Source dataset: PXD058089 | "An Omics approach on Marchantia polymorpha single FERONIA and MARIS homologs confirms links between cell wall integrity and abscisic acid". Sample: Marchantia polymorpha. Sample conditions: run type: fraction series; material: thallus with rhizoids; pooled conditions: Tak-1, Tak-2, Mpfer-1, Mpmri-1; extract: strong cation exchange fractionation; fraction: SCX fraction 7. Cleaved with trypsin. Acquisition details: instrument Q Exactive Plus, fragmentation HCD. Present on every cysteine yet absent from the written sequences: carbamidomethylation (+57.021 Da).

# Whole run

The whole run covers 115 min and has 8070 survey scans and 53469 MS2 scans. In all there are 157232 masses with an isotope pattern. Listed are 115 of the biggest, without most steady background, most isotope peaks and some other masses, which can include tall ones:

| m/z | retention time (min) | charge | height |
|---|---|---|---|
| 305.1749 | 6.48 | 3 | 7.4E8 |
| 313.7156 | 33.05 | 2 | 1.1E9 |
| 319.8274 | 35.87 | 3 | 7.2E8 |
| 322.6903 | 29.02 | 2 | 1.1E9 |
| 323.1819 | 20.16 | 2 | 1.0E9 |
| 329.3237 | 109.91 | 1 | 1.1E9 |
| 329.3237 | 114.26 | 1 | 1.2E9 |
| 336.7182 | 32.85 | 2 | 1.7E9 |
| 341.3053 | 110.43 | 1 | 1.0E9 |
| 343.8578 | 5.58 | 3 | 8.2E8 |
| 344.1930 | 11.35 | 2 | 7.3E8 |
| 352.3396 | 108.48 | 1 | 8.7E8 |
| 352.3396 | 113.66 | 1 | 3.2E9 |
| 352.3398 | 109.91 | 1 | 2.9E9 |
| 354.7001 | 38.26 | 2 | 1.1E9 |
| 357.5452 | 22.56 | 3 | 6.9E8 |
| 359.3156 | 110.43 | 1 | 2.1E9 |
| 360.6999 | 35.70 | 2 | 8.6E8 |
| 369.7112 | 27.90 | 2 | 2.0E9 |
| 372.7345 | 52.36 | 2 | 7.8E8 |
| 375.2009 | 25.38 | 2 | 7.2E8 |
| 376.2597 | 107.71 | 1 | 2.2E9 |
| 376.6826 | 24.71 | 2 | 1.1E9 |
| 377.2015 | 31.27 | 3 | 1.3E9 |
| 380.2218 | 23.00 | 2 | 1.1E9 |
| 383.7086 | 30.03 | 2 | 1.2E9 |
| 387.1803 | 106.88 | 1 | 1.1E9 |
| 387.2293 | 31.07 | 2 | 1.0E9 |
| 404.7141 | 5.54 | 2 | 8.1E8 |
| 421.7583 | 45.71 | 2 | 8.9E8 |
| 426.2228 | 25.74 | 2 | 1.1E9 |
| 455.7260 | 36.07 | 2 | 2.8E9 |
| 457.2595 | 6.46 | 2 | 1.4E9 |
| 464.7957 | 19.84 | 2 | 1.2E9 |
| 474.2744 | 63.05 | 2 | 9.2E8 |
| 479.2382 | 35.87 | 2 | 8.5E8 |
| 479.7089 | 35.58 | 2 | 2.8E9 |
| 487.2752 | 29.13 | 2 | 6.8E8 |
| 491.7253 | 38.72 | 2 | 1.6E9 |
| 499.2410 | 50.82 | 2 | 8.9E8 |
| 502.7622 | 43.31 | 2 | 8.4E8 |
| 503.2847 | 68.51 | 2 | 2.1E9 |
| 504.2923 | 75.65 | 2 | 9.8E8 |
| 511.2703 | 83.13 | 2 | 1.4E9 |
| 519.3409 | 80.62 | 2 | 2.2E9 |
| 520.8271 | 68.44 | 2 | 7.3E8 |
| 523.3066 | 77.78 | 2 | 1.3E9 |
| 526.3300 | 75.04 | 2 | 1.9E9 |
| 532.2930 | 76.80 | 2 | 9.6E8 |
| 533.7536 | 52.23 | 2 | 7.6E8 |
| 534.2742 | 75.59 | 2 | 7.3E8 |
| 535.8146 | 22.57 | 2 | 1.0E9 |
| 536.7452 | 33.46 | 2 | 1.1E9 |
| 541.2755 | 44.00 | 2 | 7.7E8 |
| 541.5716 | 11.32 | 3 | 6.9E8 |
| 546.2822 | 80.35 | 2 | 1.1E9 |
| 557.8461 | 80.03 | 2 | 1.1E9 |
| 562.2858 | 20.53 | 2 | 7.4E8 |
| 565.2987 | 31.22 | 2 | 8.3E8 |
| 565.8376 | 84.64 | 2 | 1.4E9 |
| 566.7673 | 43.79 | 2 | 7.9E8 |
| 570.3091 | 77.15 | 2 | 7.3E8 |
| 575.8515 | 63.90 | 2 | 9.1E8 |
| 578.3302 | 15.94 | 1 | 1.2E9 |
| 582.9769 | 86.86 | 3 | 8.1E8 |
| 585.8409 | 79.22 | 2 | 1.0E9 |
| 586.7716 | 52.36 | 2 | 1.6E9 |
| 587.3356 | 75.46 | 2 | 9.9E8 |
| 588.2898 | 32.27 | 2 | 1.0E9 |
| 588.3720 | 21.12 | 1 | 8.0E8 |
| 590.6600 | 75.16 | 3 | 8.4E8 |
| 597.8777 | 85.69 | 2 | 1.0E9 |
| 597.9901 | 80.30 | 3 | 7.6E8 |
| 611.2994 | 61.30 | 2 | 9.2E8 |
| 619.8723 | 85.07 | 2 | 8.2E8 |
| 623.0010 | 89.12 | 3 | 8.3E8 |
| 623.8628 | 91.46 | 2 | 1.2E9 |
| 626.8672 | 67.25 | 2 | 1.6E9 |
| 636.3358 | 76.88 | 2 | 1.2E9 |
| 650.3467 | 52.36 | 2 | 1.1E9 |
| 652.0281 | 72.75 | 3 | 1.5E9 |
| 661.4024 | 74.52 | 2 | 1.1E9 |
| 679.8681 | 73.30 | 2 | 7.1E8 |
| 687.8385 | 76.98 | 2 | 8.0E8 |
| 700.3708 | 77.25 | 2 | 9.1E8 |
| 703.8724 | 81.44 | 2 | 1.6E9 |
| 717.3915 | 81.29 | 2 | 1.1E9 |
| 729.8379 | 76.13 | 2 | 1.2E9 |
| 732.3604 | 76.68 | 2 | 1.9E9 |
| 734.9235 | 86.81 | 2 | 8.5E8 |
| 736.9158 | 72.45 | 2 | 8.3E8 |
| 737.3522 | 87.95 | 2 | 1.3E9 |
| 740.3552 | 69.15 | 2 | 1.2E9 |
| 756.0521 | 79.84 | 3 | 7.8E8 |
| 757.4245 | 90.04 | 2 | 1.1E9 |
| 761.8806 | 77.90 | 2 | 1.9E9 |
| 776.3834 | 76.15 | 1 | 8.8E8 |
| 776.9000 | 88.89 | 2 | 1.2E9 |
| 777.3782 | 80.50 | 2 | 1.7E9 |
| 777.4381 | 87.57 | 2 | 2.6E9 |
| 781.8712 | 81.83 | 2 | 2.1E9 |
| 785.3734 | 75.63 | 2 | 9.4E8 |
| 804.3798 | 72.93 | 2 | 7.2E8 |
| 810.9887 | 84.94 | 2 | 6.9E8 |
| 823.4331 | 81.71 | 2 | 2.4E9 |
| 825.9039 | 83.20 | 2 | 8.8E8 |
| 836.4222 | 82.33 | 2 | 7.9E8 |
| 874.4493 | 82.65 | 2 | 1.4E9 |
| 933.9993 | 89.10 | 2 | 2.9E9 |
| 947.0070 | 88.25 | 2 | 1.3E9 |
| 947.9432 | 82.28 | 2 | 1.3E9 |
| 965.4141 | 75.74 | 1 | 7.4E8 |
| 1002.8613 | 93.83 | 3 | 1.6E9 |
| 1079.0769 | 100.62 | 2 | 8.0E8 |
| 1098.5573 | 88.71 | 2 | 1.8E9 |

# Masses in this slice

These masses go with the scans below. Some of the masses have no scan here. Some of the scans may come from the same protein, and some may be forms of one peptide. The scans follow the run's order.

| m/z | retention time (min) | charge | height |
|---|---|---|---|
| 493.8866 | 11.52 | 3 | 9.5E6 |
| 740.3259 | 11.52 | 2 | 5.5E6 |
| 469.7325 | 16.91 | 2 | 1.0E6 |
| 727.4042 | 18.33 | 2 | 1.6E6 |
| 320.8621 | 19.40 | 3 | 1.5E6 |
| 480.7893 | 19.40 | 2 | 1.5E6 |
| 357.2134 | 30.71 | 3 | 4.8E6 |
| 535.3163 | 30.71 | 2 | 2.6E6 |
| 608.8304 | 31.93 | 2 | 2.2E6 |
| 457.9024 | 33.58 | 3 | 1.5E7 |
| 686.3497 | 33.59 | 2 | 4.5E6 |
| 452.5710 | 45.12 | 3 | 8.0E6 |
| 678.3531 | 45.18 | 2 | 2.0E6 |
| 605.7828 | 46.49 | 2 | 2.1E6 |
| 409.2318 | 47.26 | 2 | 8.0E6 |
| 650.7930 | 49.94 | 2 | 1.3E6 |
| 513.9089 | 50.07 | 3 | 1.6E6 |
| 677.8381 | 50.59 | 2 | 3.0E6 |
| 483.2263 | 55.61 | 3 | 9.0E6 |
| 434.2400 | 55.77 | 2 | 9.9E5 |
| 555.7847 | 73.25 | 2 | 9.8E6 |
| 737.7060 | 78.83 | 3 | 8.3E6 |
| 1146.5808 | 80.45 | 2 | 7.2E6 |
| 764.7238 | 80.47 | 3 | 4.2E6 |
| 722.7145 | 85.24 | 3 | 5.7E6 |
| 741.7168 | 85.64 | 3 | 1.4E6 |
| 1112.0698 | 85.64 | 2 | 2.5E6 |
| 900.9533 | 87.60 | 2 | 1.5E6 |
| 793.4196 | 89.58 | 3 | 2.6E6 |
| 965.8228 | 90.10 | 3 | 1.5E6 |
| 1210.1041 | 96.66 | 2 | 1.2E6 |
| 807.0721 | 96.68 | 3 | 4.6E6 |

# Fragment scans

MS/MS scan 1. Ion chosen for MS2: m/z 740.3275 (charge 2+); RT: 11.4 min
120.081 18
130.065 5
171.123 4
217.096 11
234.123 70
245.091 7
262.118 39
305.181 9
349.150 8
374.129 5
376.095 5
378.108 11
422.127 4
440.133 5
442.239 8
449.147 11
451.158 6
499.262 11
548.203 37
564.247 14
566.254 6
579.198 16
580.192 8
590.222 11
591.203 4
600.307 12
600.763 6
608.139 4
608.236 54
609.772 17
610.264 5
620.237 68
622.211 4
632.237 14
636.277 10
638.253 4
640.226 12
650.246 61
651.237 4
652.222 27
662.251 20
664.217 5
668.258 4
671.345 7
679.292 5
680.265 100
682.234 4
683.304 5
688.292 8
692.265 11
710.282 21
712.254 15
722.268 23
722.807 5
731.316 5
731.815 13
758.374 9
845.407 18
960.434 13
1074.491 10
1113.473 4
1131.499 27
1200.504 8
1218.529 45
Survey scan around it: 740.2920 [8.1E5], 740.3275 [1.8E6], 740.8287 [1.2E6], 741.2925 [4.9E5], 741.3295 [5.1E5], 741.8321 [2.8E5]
Possible sequences:
  NFSGNDSSATGHGTK (near certain, 99%)
Ion assignments:
305.18 → y3
442.24 → y4
499.26 → y5
600.31 → y6
671.35 → y7
758.37 → y8
845.41 → y9
960.43 → y10
1074.49 → y11
1131.50 → y12
566.25 → y12++
1218.53 → y13
609.77 → y13++
683.30 → y14++
262.12 → b2
349.15 → b3
722.27 → b7
600.76 → y13-H2O++
245.09 → b2-NH3
608.24 → b13-NH3++
234.12 → a2
731.32 → prec-H2O++
731.82 → prec-NH3++
374.13 → internal SGND
120.08 → imm F

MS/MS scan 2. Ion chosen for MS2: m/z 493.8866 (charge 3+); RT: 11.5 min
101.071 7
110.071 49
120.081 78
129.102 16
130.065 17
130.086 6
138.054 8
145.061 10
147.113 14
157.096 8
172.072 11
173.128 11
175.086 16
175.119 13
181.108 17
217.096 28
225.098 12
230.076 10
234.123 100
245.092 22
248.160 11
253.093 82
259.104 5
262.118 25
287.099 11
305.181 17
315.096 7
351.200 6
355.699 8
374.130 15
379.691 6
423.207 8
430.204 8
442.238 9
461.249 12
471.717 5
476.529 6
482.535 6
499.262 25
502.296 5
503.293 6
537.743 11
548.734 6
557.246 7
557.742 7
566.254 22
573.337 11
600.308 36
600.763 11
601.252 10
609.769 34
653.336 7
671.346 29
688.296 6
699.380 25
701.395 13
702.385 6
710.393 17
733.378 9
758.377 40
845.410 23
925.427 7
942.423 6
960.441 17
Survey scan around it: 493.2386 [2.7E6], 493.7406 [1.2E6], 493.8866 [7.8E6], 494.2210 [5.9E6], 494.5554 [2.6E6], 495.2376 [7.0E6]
Same neutral mass as scan 1, at another charge and at about the same time. The peaks in common include that scan's y5, y6, y7, y8, y9, y10, y12++ and y13++.
Possible sequences:
  NFSGNDSSATGHGTK (near certain, 99%)
Ion assignments:
147.11 → y1
248.16 → y2
305.18 → y3
442.24 → y4
499.26 → y5
600.31 → y6
671.35 → y7
758.38 → y8
379.69 → y8++
845.41 → y9
423.21 → y9++
960.44 → y10
537.74 → y11++
566.25 → y12++
609.77 → y13++
262.12 → b2
129.10 → y1-H2O
130.09 → y1-NH3
653.34 → y7-H2O
942.42 → y10-H2O
471.72 → y10-H2O++
557.25 → y12-H2O++
557.74 → y12-NH3++
600.76 → y13-H2O++
601.25 → y13-NH3++
245.09 → b2-NH3
234.12 → a2
145.06 → internal SG
172.07 → internal GN
230.08 → internal ND
259.10 → internal SGN
287.10 → internal GND
374.13 → internal SGND
110.07 → imm H
120.08 → imm F

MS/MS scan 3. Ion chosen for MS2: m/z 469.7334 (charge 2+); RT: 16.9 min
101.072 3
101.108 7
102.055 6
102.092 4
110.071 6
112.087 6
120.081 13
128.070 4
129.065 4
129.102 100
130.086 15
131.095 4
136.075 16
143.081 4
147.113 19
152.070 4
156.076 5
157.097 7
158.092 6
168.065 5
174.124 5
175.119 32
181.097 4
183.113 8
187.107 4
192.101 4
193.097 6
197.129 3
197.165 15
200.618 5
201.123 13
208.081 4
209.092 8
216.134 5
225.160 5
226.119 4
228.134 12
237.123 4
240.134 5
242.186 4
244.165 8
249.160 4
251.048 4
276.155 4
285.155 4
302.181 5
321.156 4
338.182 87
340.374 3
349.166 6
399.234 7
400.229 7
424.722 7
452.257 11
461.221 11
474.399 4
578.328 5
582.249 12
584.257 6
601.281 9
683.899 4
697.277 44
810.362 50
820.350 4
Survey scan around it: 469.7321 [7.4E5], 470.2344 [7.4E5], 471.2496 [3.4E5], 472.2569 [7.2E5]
Possible sequences:
  KLDEDYR (near certain, 99%)
Ion assignments:
175.12 → y1
338.18 → y2
582.25 → y4
697.28 → y5
810.36 → y6
242.19 → b2
601.28 → b5
158.09 → y1-NH3
321.16 → y2-NH3
225.16 → b2-NH3
584.26 → b5-NH3
101.11 → a1
461.22 → prec-NH3++
102.06 → imm E
112.09 → imm R-NH3
136.08 → imm Y

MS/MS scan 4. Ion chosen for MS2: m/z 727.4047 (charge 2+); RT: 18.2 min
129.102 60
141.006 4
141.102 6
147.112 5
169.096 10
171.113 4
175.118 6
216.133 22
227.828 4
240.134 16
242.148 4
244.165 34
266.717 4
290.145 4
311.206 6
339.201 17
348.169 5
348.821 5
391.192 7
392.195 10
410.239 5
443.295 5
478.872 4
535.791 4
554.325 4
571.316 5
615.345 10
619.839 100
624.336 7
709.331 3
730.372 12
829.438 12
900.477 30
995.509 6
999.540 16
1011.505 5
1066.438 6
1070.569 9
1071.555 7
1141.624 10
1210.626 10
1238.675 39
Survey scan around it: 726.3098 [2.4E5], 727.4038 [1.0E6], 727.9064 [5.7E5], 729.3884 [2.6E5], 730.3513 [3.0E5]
Possible sequences: no peptide assigned

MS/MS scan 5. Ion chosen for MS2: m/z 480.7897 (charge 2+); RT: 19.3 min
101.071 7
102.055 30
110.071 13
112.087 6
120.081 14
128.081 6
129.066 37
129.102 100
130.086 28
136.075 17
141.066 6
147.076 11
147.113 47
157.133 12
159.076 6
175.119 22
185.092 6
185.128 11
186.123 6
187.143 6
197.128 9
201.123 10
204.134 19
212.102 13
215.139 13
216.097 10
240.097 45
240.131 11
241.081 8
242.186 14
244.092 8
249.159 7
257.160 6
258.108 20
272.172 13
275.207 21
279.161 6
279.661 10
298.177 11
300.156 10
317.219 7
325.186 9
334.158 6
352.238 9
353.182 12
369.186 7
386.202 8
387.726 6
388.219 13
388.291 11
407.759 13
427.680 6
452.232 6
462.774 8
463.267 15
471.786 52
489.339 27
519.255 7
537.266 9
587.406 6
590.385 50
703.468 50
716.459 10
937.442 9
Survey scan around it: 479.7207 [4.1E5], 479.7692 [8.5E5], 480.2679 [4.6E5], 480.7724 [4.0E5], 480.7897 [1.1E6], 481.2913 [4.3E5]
Possible sequences:
  EQLTTLKK (near certain, 99%)
Ion assignments:
147.11 → y1
275.21 → y2
388.29 → y3
489.34 → y4
590.39 → y5
703.47 → y6
352.24 → y6++
258.11 → b2
129.10 → y1-H2O
130.09 → y1-NH3
407.76 → y7-NH3++
240.10 → b2-H2O
241.08 → b2-NH3
353.18 → b3-H2O
102.06 → a1
471.79 → prec-H2O++
187.14 → internal LT-CO
197.13 → internal LT-H2O
215.14 → internal LT
242.19 → internal LK
101.07 → imm Q

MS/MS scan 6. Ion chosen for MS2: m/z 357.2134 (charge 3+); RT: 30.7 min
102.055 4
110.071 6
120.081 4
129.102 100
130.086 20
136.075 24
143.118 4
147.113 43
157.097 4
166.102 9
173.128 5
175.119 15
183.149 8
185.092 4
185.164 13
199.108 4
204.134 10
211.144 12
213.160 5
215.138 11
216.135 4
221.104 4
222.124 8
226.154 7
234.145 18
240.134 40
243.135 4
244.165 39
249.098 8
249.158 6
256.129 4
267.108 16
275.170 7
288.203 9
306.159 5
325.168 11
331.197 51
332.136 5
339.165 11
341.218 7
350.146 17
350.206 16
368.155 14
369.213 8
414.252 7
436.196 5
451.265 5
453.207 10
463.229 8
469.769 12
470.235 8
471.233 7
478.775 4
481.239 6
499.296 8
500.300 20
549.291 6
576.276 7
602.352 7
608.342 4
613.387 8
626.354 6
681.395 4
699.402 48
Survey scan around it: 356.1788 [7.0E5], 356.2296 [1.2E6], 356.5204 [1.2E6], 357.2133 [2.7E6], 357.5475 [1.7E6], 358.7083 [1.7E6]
Possible sequences:
  IEKPTGLPSK (near certain, 99%)
Ion assignments:
147.11 → y1
234.15 → y2
331.20 → y3
166.10 → y3++
602.35 → y6
699.40 → y7
350.21 → y7++
414.25 → y8++
478.78 → y9++
243.14 → b2
626.35 → b6
129.10 → y1-H2O
130.09 → y1-NH3
216.14 → y2-H2O
157.10 → y3-H2O++
681.40 → y7-H2O
469.77 → y9-H2O++
608.34 → b6-H2O
215.14 → a2
256.13 → internal PTG
369.21 → internal PTGL
102.06 → imm E

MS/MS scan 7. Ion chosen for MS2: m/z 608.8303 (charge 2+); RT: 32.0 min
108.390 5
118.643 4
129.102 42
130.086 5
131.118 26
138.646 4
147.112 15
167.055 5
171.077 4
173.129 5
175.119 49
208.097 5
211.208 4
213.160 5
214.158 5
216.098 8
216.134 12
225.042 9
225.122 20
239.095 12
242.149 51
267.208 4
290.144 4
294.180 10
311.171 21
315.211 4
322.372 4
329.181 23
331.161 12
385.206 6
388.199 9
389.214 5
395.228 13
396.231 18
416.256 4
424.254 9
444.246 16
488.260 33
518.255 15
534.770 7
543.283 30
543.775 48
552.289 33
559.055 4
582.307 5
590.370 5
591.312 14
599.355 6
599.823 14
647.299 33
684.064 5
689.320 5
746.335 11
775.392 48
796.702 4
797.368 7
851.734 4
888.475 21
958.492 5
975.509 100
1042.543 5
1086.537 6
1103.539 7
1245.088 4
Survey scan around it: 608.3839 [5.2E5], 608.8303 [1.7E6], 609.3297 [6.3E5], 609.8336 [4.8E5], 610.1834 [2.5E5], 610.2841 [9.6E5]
Possible sequences:
  IQSIKEEVDR (near certain, 99%)
Ion assignments:
175.12 → y1
290.14 → y2
389.21 → y3
518.26 → y4
647.30 → y5
775.39 → y6
388.20 → y6++
888.48 → y7
975.51 → y8
488.26 → y8++
552.29 → y9++
242.15 → b2
329.18 → b3
1042.54 → b9
958.49 → y8-NH3
1086.54 → y9-NH3
543.28 → y9-H2O++
543.78 → y9-NH3++
225.12 → b2-NH3
311.17 → b3-H2O
424.25 → b4-H2O
214.16 → a2
599.82 → prec-H2O++
216.10 → internal QS

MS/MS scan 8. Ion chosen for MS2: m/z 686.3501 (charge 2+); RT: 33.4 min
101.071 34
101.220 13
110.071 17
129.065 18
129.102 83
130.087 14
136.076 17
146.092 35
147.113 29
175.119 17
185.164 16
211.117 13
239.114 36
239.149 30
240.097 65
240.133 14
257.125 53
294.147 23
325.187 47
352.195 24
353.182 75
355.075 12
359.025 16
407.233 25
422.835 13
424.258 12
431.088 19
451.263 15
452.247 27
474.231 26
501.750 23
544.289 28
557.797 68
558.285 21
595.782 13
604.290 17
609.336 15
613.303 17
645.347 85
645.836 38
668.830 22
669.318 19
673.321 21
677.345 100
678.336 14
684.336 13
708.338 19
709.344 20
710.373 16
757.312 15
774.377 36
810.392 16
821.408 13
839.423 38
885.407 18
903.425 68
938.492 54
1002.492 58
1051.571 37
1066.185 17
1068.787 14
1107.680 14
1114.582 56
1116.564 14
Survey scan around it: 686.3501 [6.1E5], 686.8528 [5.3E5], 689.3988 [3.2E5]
Possible sequences:
  QQIVETEHLM[+15.9949]K (near certain, 99%)
Ion assignments:
147.11 → y1
294.15 → y2
407.23 → y3
544.29 → y4
774.38 → y6
903.43 → y7
1002.49 → y8
501.75 → y8++
558.29 → y9++
257.13 → b2
613.30 → b10++
129.10 → y1-H2O
130.09 → y1-NH3
609.34 → y5-CH4SO
839.42 → y7-CH4SO
885.41 → y7-H2O
938.49 → y8-CH4SO
1051.57 → y9-CH4SO
239.11 → b2-H2O
240.10 → b2-NH3
352.20 → b3-H2O
353.18 → b3-NH3
451.26 → b4-H2O
452.25 → b4-NH3
810.39 → b7-H2O
474.23 → b8-H2O++
604.29 → b10-H2O++
101.07 → a1
677.35 → prec-H2O++
110.07 → imm H

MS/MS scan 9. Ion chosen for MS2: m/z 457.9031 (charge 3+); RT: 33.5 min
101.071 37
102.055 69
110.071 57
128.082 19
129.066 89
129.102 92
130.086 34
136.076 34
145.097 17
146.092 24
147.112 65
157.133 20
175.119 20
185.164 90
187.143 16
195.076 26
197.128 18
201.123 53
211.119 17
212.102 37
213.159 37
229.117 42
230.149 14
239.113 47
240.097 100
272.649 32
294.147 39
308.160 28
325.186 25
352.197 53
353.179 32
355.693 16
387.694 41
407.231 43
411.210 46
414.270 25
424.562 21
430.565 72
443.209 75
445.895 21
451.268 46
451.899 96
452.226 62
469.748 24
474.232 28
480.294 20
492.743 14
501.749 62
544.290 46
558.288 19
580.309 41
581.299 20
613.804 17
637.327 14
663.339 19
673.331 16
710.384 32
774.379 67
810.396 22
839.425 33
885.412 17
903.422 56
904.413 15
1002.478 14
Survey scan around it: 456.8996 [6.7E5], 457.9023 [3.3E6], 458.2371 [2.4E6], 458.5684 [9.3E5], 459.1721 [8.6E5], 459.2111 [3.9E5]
The same neutral mass as scan 8, in a different charge state and at about the same time. Shared peaks include that scan's y1, y2, y3, y4, y6, y7, y8++ and y9++.
Possible sequences:
  QQIVETEHLM[+15.9949]K (near certain, 99%)
Ion assignments:
147.11 → y1
294.15 → y2
407.23 → y3
544.29 → y4
272.65 → y4++
673.33 → y5
774.38 → y6
387.69 → y6++
903.42 → y7
501.75 → y8++
558.29 → y9++
129.10 → y1-H2O
130.09 → y1-NH3
230.15 → y2-CH4SO
480.29 → y4-CH4SO
710.38 → y6-CH4SO
355.69 → y6-CH4SO++
839.43 → y7-CH4SO
885.41 → y7-H2O
443.21 → y7-H2O++
469.75 → y8-CH4SO++
492.74 → y8-H2O++
613.80 → y10-NH3++
239.11 → b2-H2O
240.10 → b2-NH3
352.20 → b3-H2O
353.18 → b3-NH3
451.27 → b4-H2O
580.31 → b5-H2O
810.40 → b7-H2O
474.23 → b8-H2O++
101.07 → a1
451.90 → prec-H2O+++
452.23 → prec-NH3+++
185.16 → internal IV-CO
201.12 → internal VE-CO
213.16 → internal IV
229.12 → internal VE
102.06 → imm E
110.07 → imm H

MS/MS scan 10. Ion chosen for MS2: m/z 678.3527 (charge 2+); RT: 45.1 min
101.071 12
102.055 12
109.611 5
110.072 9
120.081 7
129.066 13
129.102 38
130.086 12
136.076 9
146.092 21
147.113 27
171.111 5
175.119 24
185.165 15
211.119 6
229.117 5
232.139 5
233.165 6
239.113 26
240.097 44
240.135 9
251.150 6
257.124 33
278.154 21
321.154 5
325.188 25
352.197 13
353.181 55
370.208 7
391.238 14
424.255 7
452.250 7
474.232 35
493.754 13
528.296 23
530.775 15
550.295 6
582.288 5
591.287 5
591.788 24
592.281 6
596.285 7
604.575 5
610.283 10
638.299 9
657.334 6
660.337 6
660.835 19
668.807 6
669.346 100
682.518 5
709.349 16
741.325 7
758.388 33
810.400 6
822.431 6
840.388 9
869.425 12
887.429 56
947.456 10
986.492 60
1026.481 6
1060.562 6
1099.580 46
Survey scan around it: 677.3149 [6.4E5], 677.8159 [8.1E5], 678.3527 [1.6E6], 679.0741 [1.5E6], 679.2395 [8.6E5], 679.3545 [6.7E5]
Relative to scan 8, the neutral mass is about 15.99 Da lighter. Recurring here: that scan's b2 and y1. Moved by the same mass: that scan's y2 to 278.15, y3 to 391.24, y4 to 528.30, y6 to 758.39, y7 to 887.43.
Possible sequences:
  QQIVETEHLMK (near certain, 99%)
Ion assignments:
147.11 → y1
278.15 → y2
391.24 → y3
528.30 → y4
657.33 → y5
758.39 → y6
887.43 → y7
986.49 → y8
493.75 → y8++
1099.58 → y9
550.30 → y9++
257.12 → b2
370.21 → b3
129.10 → y1-H2O
130.09 → y1-NH3
869.43 → y7-H2O
239.11 → b2-H2O
240.10 → b2-NH3
352.20 → b3-H2O
353.18 → b3-NH3
452.25 → b4-NH3
810.40 → b7-H2O
947.46 → b8-H2O
474.23 → b8-H2O++
530.78 → b9-H2O++
101.07 → a1
669.35 → prec-H2O++
229.12 → internal VE
251.15 → internal HL
102.06 → imm E
110.07 → imm H

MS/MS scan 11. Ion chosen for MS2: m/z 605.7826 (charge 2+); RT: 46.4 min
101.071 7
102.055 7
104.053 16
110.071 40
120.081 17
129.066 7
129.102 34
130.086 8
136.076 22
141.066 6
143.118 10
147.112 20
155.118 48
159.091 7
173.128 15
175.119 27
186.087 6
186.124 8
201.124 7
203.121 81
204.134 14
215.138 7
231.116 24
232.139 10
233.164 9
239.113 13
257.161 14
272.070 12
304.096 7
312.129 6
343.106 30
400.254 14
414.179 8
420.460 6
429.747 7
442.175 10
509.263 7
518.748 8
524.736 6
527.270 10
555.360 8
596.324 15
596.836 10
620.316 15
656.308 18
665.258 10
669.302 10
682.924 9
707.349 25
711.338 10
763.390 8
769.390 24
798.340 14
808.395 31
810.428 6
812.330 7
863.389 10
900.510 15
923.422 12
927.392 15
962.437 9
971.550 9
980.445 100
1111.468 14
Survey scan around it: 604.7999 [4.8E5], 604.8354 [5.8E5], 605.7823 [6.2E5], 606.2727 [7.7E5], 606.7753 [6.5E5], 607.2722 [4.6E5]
Possible sequences:
  VMGDTSGSMLGR (near certain, 99%)
Ion assignments:
175.12 → y1
232.14 → y2
620.32 → y6
707.35 → y7
808.40 → y8
923.42 → y9
980.45 → y10
231.12 → b2
962.44 → y10-H2O
203.12 → a2
304.10 → internal MGD
104.05 → imm M

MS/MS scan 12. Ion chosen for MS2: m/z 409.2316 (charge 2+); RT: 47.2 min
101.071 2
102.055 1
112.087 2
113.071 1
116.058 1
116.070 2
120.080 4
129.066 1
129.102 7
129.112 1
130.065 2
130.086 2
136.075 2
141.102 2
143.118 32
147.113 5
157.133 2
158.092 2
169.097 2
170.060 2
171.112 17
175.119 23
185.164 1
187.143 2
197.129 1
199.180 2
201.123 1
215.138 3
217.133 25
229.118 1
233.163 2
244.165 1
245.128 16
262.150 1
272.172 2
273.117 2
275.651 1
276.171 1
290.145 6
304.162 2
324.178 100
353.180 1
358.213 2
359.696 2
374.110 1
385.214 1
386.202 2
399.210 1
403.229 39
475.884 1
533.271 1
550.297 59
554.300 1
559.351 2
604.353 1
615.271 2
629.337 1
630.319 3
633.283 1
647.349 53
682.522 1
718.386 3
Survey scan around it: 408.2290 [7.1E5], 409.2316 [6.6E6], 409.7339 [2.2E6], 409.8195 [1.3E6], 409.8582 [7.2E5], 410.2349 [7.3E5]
Possible sequences:
  VAPFIDR (near certain, 99%)
Ion assignments:
175.12 → y1
290.15 → y2
403.23 → y3
550.30 → y4
275.65 → y4++
647.35 → y5
324.18 → y5++
718.39 → y6
359.70 → y6++
171.11 → b2
158.09 → y1-NH3
273.12 → y2-NH3
385.21 → y3-H2O
386.20 → y3-NH3
533.27 → y4-NH3
629.34 → y5-H2O
630.32 → y5-NH3
143.12 → a2
141.10 → internal AP-CO
169.10 → internal AP
201.12 → internal ID-CO
217.13 → internal PF-CO
229.12 → internal ID
245.13 → internal PF
358.21 → internal PFI
112.09 → imm R-NH3
120.08 → imm F
129.11 → imm R

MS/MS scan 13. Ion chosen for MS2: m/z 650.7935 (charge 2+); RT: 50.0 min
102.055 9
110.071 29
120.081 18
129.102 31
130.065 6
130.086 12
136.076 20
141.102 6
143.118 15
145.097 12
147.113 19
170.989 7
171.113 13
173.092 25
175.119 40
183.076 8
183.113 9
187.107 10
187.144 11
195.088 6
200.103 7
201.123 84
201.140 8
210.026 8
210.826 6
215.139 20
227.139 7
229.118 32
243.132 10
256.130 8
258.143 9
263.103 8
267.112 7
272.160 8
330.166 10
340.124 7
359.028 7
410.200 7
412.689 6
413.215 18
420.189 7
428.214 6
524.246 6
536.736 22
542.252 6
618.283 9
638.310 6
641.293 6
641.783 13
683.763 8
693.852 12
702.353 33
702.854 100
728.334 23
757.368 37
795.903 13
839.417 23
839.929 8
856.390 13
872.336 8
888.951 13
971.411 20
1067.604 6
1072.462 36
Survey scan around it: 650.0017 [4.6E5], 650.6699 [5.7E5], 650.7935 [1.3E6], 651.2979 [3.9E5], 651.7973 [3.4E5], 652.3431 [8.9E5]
Possible sequences:
  DLTDQWEHEK (near certain, 99%)
Ion assignments:
147.11 → y1
413.22 → y3
542.25 → y4
728.33 → y5
856.39 → y6
971.41 → y7
1072.46 → y8
536.74 → y8++
229.12 → b2
330.17 → b3
129.10 → y1-H2O
130.09 → y1-NH3
258.14 → y2-H2O
524.25 → y4-H2O
420.19 → y6-NH3++
201.12 → a2
641.78 → prec-H2O++
102.06 → imm E
110.07 → imm H

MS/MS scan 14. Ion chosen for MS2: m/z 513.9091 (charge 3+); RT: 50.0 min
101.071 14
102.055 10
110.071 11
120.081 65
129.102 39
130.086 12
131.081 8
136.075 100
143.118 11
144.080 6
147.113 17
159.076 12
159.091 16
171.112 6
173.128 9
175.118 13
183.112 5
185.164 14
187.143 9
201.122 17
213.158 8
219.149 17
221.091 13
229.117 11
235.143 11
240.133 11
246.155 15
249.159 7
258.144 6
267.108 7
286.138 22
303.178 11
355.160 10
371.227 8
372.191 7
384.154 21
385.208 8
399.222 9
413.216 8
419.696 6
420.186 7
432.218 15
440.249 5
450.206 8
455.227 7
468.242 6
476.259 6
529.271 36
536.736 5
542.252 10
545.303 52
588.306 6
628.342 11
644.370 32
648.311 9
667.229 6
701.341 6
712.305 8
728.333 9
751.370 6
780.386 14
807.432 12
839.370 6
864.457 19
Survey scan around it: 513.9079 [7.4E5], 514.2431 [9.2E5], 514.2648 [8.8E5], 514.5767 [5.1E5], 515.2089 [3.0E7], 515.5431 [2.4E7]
Relative to scan 13, this peptide measures about 239.13 Da heavier. The peaks in common include that scan's y1, y3, y4, y5 and y8++. Shifted by that mass: scan 13's b2 to 468.24 (b4 here).
Possible sequences:
  [-17.0265]-QKDLTDQWEHEK (near certain, 99%)
Ion assignments:
147.11 → y1
413.22 → y3
542.25 → y4
728.33 → y5
536.74 → y8++
240.13 → b2
355.16 → b3
468.24 → b4
129.10 → y1-H2O
130.09 → y1-NH3
258.14 → y2-H2O
839.37 → y6-NH3
419.70 → y6-H2O++
420.19 → y6-NH3++
440.25 → a4
101.07 → imm Q
102.06 → imm E
110.07 → imm H
159.09 → imm W

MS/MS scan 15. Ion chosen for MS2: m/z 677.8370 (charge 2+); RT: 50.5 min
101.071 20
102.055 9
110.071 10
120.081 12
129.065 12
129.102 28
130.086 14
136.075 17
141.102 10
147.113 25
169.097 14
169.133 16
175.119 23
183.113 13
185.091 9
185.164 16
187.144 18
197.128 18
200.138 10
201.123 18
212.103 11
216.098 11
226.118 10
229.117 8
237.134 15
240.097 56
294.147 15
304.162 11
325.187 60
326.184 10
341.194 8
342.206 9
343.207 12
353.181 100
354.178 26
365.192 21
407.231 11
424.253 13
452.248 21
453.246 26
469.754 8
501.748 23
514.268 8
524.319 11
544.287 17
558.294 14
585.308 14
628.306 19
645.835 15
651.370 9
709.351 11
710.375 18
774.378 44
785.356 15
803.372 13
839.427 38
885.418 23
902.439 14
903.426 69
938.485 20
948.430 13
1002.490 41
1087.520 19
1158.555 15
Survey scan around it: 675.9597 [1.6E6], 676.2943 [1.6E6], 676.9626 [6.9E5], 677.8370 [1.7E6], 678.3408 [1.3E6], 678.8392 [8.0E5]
Compared with scan 8, this peptide measures about 17.03 Da lighter. The peaks in common include scan 8's y2, y3, y4, y6, y7, y8, y8++ and y9++. Moved by the same mass: that scan's b2 to 240.10.
Possible sequences:
  [-17.0265]-QQIVETEHLM[+15.9949]K (near certain, 99%)
Ion assignments:
147.11 → y1
294.15 → y2
407.23 → y3
544.29 → y4
774.38 → y6
903.43 → y7
1002.49 → y8
501.75 → y8++
558.29 → y9++
240.10 → b2
353.18 → b3
452.25 → b4
129.10 → y1-H2O
130.09 → y1-NH3
839.43 → y7-CH4SO
885.42 → y7-H2O
938.49 → y8-CH4SO
212.10 → a2
325.19 → a3
424.25 → a4
645.84 → prec-CH4SO++
201.12 → internal VE-CO
229.12 → internal VE
101.07 → imm Q
102.06 → imm E
110.07 → imm H

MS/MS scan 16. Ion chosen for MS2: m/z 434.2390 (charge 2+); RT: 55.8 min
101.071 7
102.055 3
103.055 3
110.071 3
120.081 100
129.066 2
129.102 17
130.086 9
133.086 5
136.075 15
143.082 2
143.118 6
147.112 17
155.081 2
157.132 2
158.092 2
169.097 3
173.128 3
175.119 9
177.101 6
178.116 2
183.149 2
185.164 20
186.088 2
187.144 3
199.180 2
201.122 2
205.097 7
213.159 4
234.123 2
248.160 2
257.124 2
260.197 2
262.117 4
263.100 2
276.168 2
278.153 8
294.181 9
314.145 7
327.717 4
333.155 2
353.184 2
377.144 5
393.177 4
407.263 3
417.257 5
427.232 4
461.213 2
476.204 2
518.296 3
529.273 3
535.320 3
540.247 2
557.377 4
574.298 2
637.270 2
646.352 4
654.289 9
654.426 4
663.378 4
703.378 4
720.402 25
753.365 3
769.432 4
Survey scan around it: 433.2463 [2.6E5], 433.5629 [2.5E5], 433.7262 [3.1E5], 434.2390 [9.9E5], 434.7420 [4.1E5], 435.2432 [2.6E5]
Possible sequences:
  FGQQLFK (near certain, 99%)
Ion assignments:
147.11 → y1
294.18 → y2
407.26 → y3
535.32 → y4
663.38 → y5
720.40 → y6
205.10 → b2
333.16 → b3
461.21 → b4
574.30 → b5
129.10 → y1-H2O
130.09 → y1-NH3
276.17 → y2-H2O
518.30 → y4-NH3
646.35 → y5-NH3
703.38 → y6-NH3
177.10 → a2
158.09 → internal GQ-CO
186.09 → internal GQ
257.12 → internal QQ
314.15 → internal GQQ
427.23 → internal GQQL
101.07 → imm Q
120.08 → imm F

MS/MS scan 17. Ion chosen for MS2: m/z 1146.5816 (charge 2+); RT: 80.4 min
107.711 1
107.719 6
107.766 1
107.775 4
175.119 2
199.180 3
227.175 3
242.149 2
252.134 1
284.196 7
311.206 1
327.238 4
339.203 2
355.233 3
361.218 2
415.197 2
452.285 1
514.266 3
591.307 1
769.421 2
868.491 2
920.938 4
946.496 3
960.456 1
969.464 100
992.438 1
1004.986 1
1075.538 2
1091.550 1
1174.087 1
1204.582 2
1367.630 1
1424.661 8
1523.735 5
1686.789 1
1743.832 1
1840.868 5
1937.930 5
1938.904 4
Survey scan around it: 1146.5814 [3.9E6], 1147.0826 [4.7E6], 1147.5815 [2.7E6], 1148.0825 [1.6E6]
Possible sequences:
  LIGAPPGYVGYEEGGQLTESVR (near certain, 99%)
Ion assignments:
175.12 → y1
361.22 → y3
591.31 → y5
946.50 → y9
1075.54 → y10
1204.58 → y11
1367.63 → y12
1424.66 → y13
1523.74 → y14
1686.79 → y15
1743.83 → y16
1840.87 → y17
920.94 → y17++
1937.93 → y18
969.46 → y18++
1004.99 → y19++
227.18 → b2
284.20 → b3
355.23 → b4
452.29 → b5
769.42 → b8
868.49 → b9
960.46 → y18-H2O++
199.18 → a2
327.24 → a4
242.15 → internal QL
252.13 → internal PPG
339.20 → internal IGAP
415.20 → internal PPGY
514.27 → internal PPGYV

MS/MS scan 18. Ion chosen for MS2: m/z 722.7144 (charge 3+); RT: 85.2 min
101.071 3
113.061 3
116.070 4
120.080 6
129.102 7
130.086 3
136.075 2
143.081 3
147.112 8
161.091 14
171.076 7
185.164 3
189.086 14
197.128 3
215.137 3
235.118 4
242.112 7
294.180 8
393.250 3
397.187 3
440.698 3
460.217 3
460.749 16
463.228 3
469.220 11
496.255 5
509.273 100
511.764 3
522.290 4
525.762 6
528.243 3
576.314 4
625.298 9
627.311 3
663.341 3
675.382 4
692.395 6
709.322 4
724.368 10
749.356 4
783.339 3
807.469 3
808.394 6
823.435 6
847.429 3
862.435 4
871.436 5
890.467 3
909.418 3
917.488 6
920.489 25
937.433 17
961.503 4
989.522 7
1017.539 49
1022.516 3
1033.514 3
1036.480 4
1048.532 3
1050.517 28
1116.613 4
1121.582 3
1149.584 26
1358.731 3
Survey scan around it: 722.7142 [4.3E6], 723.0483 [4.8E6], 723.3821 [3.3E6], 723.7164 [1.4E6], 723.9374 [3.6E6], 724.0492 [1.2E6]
Possible sequences:
  TSAQSPHVEIVPPMAVEVFK (near certain, 99%)
Ion assignments:
147.11 → y1
294.18 → y2
393.25 → y3
197.13 → y3++
522.29 → y4
692.40 → y6
823.44 → y7
920.49 → y8
460.75 → y8++
1017.54 → y9
509.27 → y9++
1116.61 → y10
1358.73 → y12
989.52 → y18++
189.09 → b2
709.32 → b7
808.39 → b8
937.43 → b9
469.22 → b9++
1050.52 → b10
525.76 → b10++
1149.58 → b11
129.10 → y1-H2O
130.09 → y1-NH3
171.08 → b2-H2O
242.11 → b3-H2O
460.22 → b9-H2O++
663.34 → b13-H2O++
161.09 → a2
1022.52 → a10
235.12 → internal PH
397.19 → internal PPMA
463.23 → internal PHVE
496.26 → internal PPMAV
528.24 → internal PMAVE
576.31 → internal PHVEI
625.30 → internal PPMAVE
627.31 → internal PMAVEV
675.38 → internal PHVEIV
101.07 → imm Q
120.08 → imm F

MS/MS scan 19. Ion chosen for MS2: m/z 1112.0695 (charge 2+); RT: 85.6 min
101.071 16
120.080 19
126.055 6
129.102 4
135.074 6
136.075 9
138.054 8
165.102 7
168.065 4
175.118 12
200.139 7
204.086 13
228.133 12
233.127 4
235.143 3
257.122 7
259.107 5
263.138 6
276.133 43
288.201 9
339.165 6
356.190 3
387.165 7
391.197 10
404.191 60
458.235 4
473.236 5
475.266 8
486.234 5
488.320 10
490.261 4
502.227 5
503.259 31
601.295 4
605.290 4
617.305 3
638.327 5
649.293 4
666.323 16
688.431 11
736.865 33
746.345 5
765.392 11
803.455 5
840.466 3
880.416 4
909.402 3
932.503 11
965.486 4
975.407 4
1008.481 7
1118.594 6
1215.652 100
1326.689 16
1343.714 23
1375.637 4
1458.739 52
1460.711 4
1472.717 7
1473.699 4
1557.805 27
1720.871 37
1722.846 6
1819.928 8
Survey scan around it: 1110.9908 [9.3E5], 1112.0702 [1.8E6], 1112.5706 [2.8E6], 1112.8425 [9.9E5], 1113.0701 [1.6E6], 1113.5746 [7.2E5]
Possible sequences:
  FQQVYVDQPSVEDTVSILR (near certain, 99%)
Ion assignments:
175.12 → y1
288.20 → y2
488.32 → y4
688.43 → y6
803.46 → y7
932.50 → y8
1118.59 → y10
1215.65 → y11
1343.71 → y12
1458.74 → y13
1557.81 → y14
1720.87 → y15
1819.93 → y16
276.13 → b2
404.19 → b3
503.26 → b4
666.32 → b5
765.39 → b6
880.42 → b7
1008.48 → b8
1326.69 → y12-NH3
259.11 → b2-NH3
387.17 → b3-NH3
486.23 → b4-NH3
649.29 → b5-NH3
475.27 → a4
638.33 → a5
200.14 → internal QV-CO
228.13 → internal QV
235.14 → internal VY-CO
257.12 → internal QQ
263.14 → internal VY
356.19 → internal QQV
391.20 → internal QVY
490.26 → internal QVYV
101.07 → imm Q
120.08 → imm F
136.08 → imm Y

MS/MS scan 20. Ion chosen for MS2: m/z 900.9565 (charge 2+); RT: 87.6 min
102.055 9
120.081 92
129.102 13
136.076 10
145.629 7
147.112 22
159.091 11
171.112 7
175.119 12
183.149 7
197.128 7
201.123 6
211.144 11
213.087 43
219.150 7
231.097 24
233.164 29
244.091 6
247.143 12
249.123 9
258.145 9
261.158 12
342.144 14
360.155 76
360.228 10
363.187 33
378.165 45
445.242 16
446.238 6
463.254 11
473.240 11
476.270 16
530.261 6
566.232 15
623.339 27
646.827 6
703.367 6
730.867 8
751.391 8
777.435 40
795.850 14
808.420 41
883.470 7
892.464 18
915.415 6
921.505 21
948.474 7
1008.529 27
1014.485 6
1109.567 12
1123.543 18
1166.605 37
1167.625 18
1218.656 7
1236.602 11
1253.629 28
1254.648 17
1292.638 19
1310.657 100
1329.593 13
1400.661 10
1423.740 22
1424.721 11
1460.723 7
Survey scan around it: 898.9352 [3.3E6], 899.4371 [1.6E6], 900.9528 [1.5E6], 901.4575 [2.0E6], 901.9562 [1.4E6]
Possible sequences:
  ETFIGSGTSLGQFLSEK (near certain, 99%)
Ion assignments:
147.11 → y1
363.19 → y3
476.27 → y4
623.34 → y5
751.39 → y6
808.42 → y7
921.51 → y8
1008.53 → y9
1166.61 → y11
1253.63 → y12
1310.66 → y13
1423.74 → y14
231.10 → b2
378.17 → b3
129.10 → y1-H2O
258.15 → y2-H2O
1236.60 → y12-NH3
1292.64 → y13-H2O
646.83 → y13-H2O++
703.37 → y14-H2O++
213.09 → b2-H2O
360.16 → b3-H2O
473.24 → b4-H2O
530.26 → b5-H2O
102.06 → a1
171.11 → internal IG
201.12 → internal SL
233.16 → internal FI-CO
249.12 → internal TF
261.16 → internal FI
446.24 → internal LGQF
120.08 → imm F

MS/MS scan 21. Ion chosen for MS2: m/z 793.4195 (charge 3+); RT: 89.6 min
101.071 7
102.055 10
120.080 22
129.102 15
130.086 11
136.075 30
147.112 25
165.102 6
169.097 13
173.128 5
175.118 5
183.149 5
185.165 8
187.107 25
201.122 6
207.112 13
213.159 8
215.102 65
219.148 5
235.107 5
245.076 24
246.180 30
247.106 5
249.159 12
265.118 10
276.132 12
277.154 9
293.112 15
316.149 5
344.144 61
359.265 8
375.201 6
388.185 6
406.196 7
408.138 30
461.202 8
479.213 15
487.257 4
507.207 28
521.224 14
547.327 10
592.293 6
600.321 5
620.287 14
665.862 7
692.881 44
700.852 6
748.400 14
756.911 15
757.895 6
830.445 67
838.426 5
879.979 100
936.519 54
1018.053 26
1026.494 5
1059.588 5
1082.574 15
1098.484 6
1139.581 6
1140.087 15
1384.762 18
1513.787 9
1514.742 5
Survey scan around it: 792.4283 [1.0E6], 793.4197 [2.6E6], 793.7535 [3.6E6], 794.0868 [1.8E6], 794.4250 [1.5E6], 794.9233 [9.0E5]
Possible sequences:
  VDEYIVFQPLDRDQIGMIVK (near certain, 99%)
Ion assignments:
147.11 → y1
246.18 → y2
359.27 → y3
547.33 → y5
1059.59 → y9
1384.76 → y12
692.88 → y12++
756.91 → y13++
830.45 → y14++
879.98 → y15++
936.52 → y16++
1018.05 → y17++
1082.57 → y18++
1140.09 → y19++
215.10 → b2
344.14 → b3
507.21 → b4
620.29 → b5
129.10 → y1-H2O
130.09 → y1-NH3
748.40 → y13-NH3++
187.11 → a2
316.15 → a3
479.21 → a4
592.29 → a5
185.17 → internal IV-CO
213.16 → internal IV
245.08 → internal DE
249.16 → internal YI-CO
265.12 → internal EY-CO
276.13 → internal FQ
277.15 → internal YI
293.11 → internal EY
375.20 → internal VFQ
388.19 → internal EYI-H2O
406.20 → internal EYI
408.14 → internal DEY
521.22 → internal DEYI
101.07 → imm Q
102.06 → imm E
120.08 → imm F
136.08 → imm Y

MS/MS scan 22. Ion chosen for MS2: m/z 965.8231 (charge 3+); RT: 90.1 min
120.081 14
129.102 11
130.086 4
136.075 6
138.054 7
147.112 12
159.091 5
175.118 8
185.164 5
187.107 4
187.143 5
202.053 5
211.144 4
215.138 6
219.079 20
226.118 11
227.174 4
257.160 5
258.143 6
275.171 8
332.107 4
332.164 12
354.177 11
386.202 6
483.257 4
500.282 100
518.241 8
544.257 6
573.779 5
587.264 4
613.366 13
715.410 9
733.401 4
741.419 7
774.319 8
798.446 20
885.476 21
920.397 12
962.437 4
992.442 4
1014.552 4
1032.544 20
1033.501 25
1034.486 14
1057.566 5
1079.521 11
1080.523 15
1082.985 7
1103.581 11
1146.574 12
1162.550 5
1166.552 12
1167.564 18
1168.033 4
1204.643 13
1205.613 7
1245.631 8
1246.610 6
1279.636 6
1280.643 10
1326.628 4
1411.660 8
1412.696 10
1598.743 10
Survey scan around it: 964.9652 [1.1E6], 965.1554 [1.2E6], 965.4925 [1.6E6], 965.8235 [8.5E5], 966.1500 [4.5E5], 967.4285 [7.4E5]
Possible sequences:
  GEFKEDDVILVDTDLTAFSGGALPQQK via the M+2 peak (near certain, 99%)
Ion assignments:
147.11 → y1
275.17 → y2
500.28 → y4
613.37 → y5
741.42 → y7
798.45 → y8
885.48 → y9
1032.54 → y10
1103.58 → y11
920.40 → b8
1146.57 → b10
573.78 → b10++
1245.63 → b11
129.10 → y1-H2O
130.09 → y1-NH3
257.16 → y2-H2O
258.14 → y2-NH3
386.20 → y3-NH3
483.26 → y4-NH3
187.14 → internal LT-CO
211.14 → internal LP
215.14 → internal LT
226.12 → internal PQ
227.17 → internal IL
332.11 → internal DTD
354.18 → internal PQQ
120.08 → imm F

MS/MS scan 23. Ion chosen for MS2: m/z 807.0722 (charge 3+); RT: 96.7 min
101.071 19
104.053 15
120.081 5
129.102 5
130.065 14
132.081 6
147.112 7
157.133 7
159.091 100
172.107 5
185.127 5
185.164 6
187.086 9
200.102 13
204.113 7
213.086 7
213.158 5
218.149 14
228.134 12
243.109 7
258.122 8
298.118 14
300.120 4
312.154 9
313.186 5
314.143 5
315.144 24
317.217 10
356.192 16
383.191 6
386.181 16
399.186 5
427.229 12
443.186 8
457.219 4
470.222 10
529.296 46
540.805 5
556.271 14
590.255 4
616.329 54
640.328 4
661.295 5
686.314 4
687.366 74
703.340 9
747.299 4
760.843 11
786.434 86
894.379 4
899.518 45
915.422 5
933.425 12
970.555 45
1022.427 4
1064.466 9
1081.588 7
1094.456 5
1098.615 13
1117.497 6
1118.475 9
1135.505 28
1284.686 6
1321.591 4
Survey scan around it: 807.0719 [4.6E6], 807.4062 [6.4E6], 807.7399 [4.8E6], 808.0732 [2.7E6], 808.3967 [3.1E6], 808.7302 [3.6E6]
Possible sequences:
  INQAEFTEMAWQAIVASPDVAK (near certain, 99%)
Ion assignments:
147.11 → y1
218.15 → y2
317.22 → y3
529.30 → y5
616.33 → y6
687.37 → y7
786.43 → y8
899.52 → y9
970.56 → y10
1098.62 → y11
1284.69 → y12
228.13 → b2
356.19 → b3
427.23 → b4
556.27 → b5
703.34 → b6
933.43 → b8
1064.47 → b9
1135.51 → b10
1321.59 → b11
129.10 → y1-H2O
1081.59 → y11-NH3
540.81 → y11-H2O++
686.31 → b6-NH3
915.42 → b8-H2O
1117.50 → b10-H2O
1118.48 → b10-NH3
157.13 → internal AI-CO
172.11 → internal QA-CO
185.13 → internal AI
185.16 → internal IV-CO
200.10 → internal QA
213.09 → internal PD
213.16 → internal IV
243.11 → internal NQ
258.12 → internal AW
300.12 → internal SPD
312.15 → internal PDV
313.19 → internal QAI
314.14 → internal NQA
315.14 → internal WQ
383.19 → internal PDVA
386.18 → internal AWQ
399.19 → internal SPDV
443.19 → internal NQAE
457.22 → internal AWQA
101.07 → imm Q
104.05 → imm M
120.08 → imm F
159.09 → imm W

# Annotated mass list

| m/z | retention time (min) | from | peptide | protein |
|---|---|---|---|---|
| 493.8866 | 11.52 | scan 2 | NFSGNDSSATGHGTK | Uncharacterized protein (A0A176WMN6) |
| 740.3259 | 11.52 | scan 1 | NFSGNDSSATGHGTK | Uncharacterized protein (A0A176WMN6) |
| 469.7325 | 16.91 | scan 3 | KLDEDYR | BP28 C-terminal domain-containing protein (A0AAF6AM24) |
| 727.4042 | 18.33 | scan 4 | unknown | - |
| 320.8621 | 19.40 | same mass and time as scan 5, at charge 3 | EQLTTLKK | Uncharacterized protein (A0A176WMN6) |
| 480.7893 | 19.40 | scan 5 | EQLTTLKK | Uncharacterized protein (A0A176WMN6) |
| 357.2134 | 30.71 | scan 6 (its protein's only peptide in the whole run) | IEKPTGLPSK | Uncharacterized protein (A0AAF6BD88) (rests on one peptide) |
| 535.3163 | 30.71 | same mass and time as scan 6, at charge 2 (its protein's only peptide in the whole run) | IEKPTGLPSK | Uncharacterized protein (A0AAF6BD88) (rests on one peptide) |
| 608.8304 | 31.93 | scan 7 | IQSIKEEVDR | Clp R domain-containing protein (A0A176WPN8) |
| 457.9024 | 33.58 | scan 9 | QQIVETEHLM[+15.9949]K | Clp R domain-containing protein (A0A176WPN8) |
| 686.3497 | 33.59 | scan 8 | QQIVETEHLM[+15.9949]K | Clp R domain-containing protein (A0A176WPN8) |
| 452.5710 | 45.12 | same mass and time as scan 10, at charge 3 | QQIVETEHLMK | Clp R domain-containing protein (A0A176WPN8) |
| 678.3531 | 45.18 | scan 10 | QQIVETEHLMK | Clp R domain-containing protein (A0A176WPN8) |
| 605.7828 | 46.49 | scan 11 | VMGDTSGSMLGR | Clp R domain-containing protein (A0A176WPN8) |
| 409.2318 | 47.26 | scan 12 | VAPFIDR | Uncharacterized protein (A0A176WMN6) |
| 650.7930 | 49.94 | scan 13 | DLTDQWEHEK | Clp R domain-containing protein (A0A176WPN8) |
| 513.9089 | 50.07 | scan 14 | [-17.0265]-QKDLTDQWEHEK | Clp R domain-containing protein (A0A176WPN8) |
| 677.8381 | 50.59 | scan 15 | [-17.0265]-QQIVETEHLM[+15.9949]K | Clp R domain-containing protein (A0A176WPN8) |
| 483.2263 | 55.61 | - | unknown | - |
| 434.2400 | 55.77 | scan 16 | FGQQLFK | Clp R domain-containing protein (A0A176WPN8) |
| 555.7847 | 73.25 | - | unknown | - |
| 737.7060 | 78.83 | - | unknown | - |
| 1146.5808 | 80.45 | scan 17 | LIGAPPGYVGYEEGGQLTESVR | Clp R domain-containing protein (A0A176WPN8) |
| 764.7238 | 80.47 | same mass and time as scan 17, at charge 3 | LIGAPPGYVGYEEGGQLTESVR | Clp R domain-containing protein (A0A176WPN8) |
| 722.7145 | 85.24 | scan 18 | TSAQSPHVEIVPPMAVEVFK | Uncharacterized protein (A0A176WMN6) |
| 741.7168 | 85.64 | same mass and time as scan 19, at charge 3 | FQQVYVDQPSVEDTVSILR | Clp R domain-containing protein (A0A176WPN8) |
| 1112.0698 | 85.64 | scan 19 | FQQVYVDQPSVEDTVSILR | Clp R domain-containing protein (A0A176WPN8) |
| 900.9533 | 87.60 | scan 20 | ETFIGSGTSLGQFLSEK | BP28 C-terminal domain-containing protein (A0AAF6AM24) |
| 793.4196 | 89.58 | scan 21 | VDEYIVFQPLDRDQIGMIVK | Clp R domain-containing protein (A0A176WPN8) |
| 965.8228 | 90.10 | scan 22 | GEFKEDDVILVDTDLTAFSGGALPQQK via the M+2 peak | Clp R domain-containing protein (A0A176WPN8) |
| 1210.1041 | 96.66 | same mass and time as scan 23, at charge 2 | INQAEFTEMAWQAIVASPDVAK | Clp R domain-containing protein (A0A176WPN8) |
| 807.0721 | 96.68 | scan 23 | INQAEFTEMAWQAIVASPDVAK | Clp R domain-containing protein (A0A176WPN8) |

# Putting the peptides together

- Scans 1, 2, 5, 12 and 18: 4 peptides of Uncharacterized protein (AXG93_4875s1300, A0A176WMN6). These scans cover residues 201-207, 325-339, 358-377 and 381-388 of its 581 residues.
- Scans 3 and 20: 2 peptides of BP28 C-terminal domain-containing protein (Mp_1g06160, A0AAF6AM24). These scans cover residues 245-251 and 947-963 of its 2153 residues.
- Scans 7, 8, 9, 10, 11, 13, 14, 15, 16, 17, 19, 21, 22 and 23: 11 peptides of Clp R domain-containing protein (AXG93_2528s1600, A0A176WPN8). These scans cover residues 107-128, 132-142, 180-191, 227-233, 439-457, 561-572, 578-587, 756-777, 873-892 and 952-978 of its 1006 residues.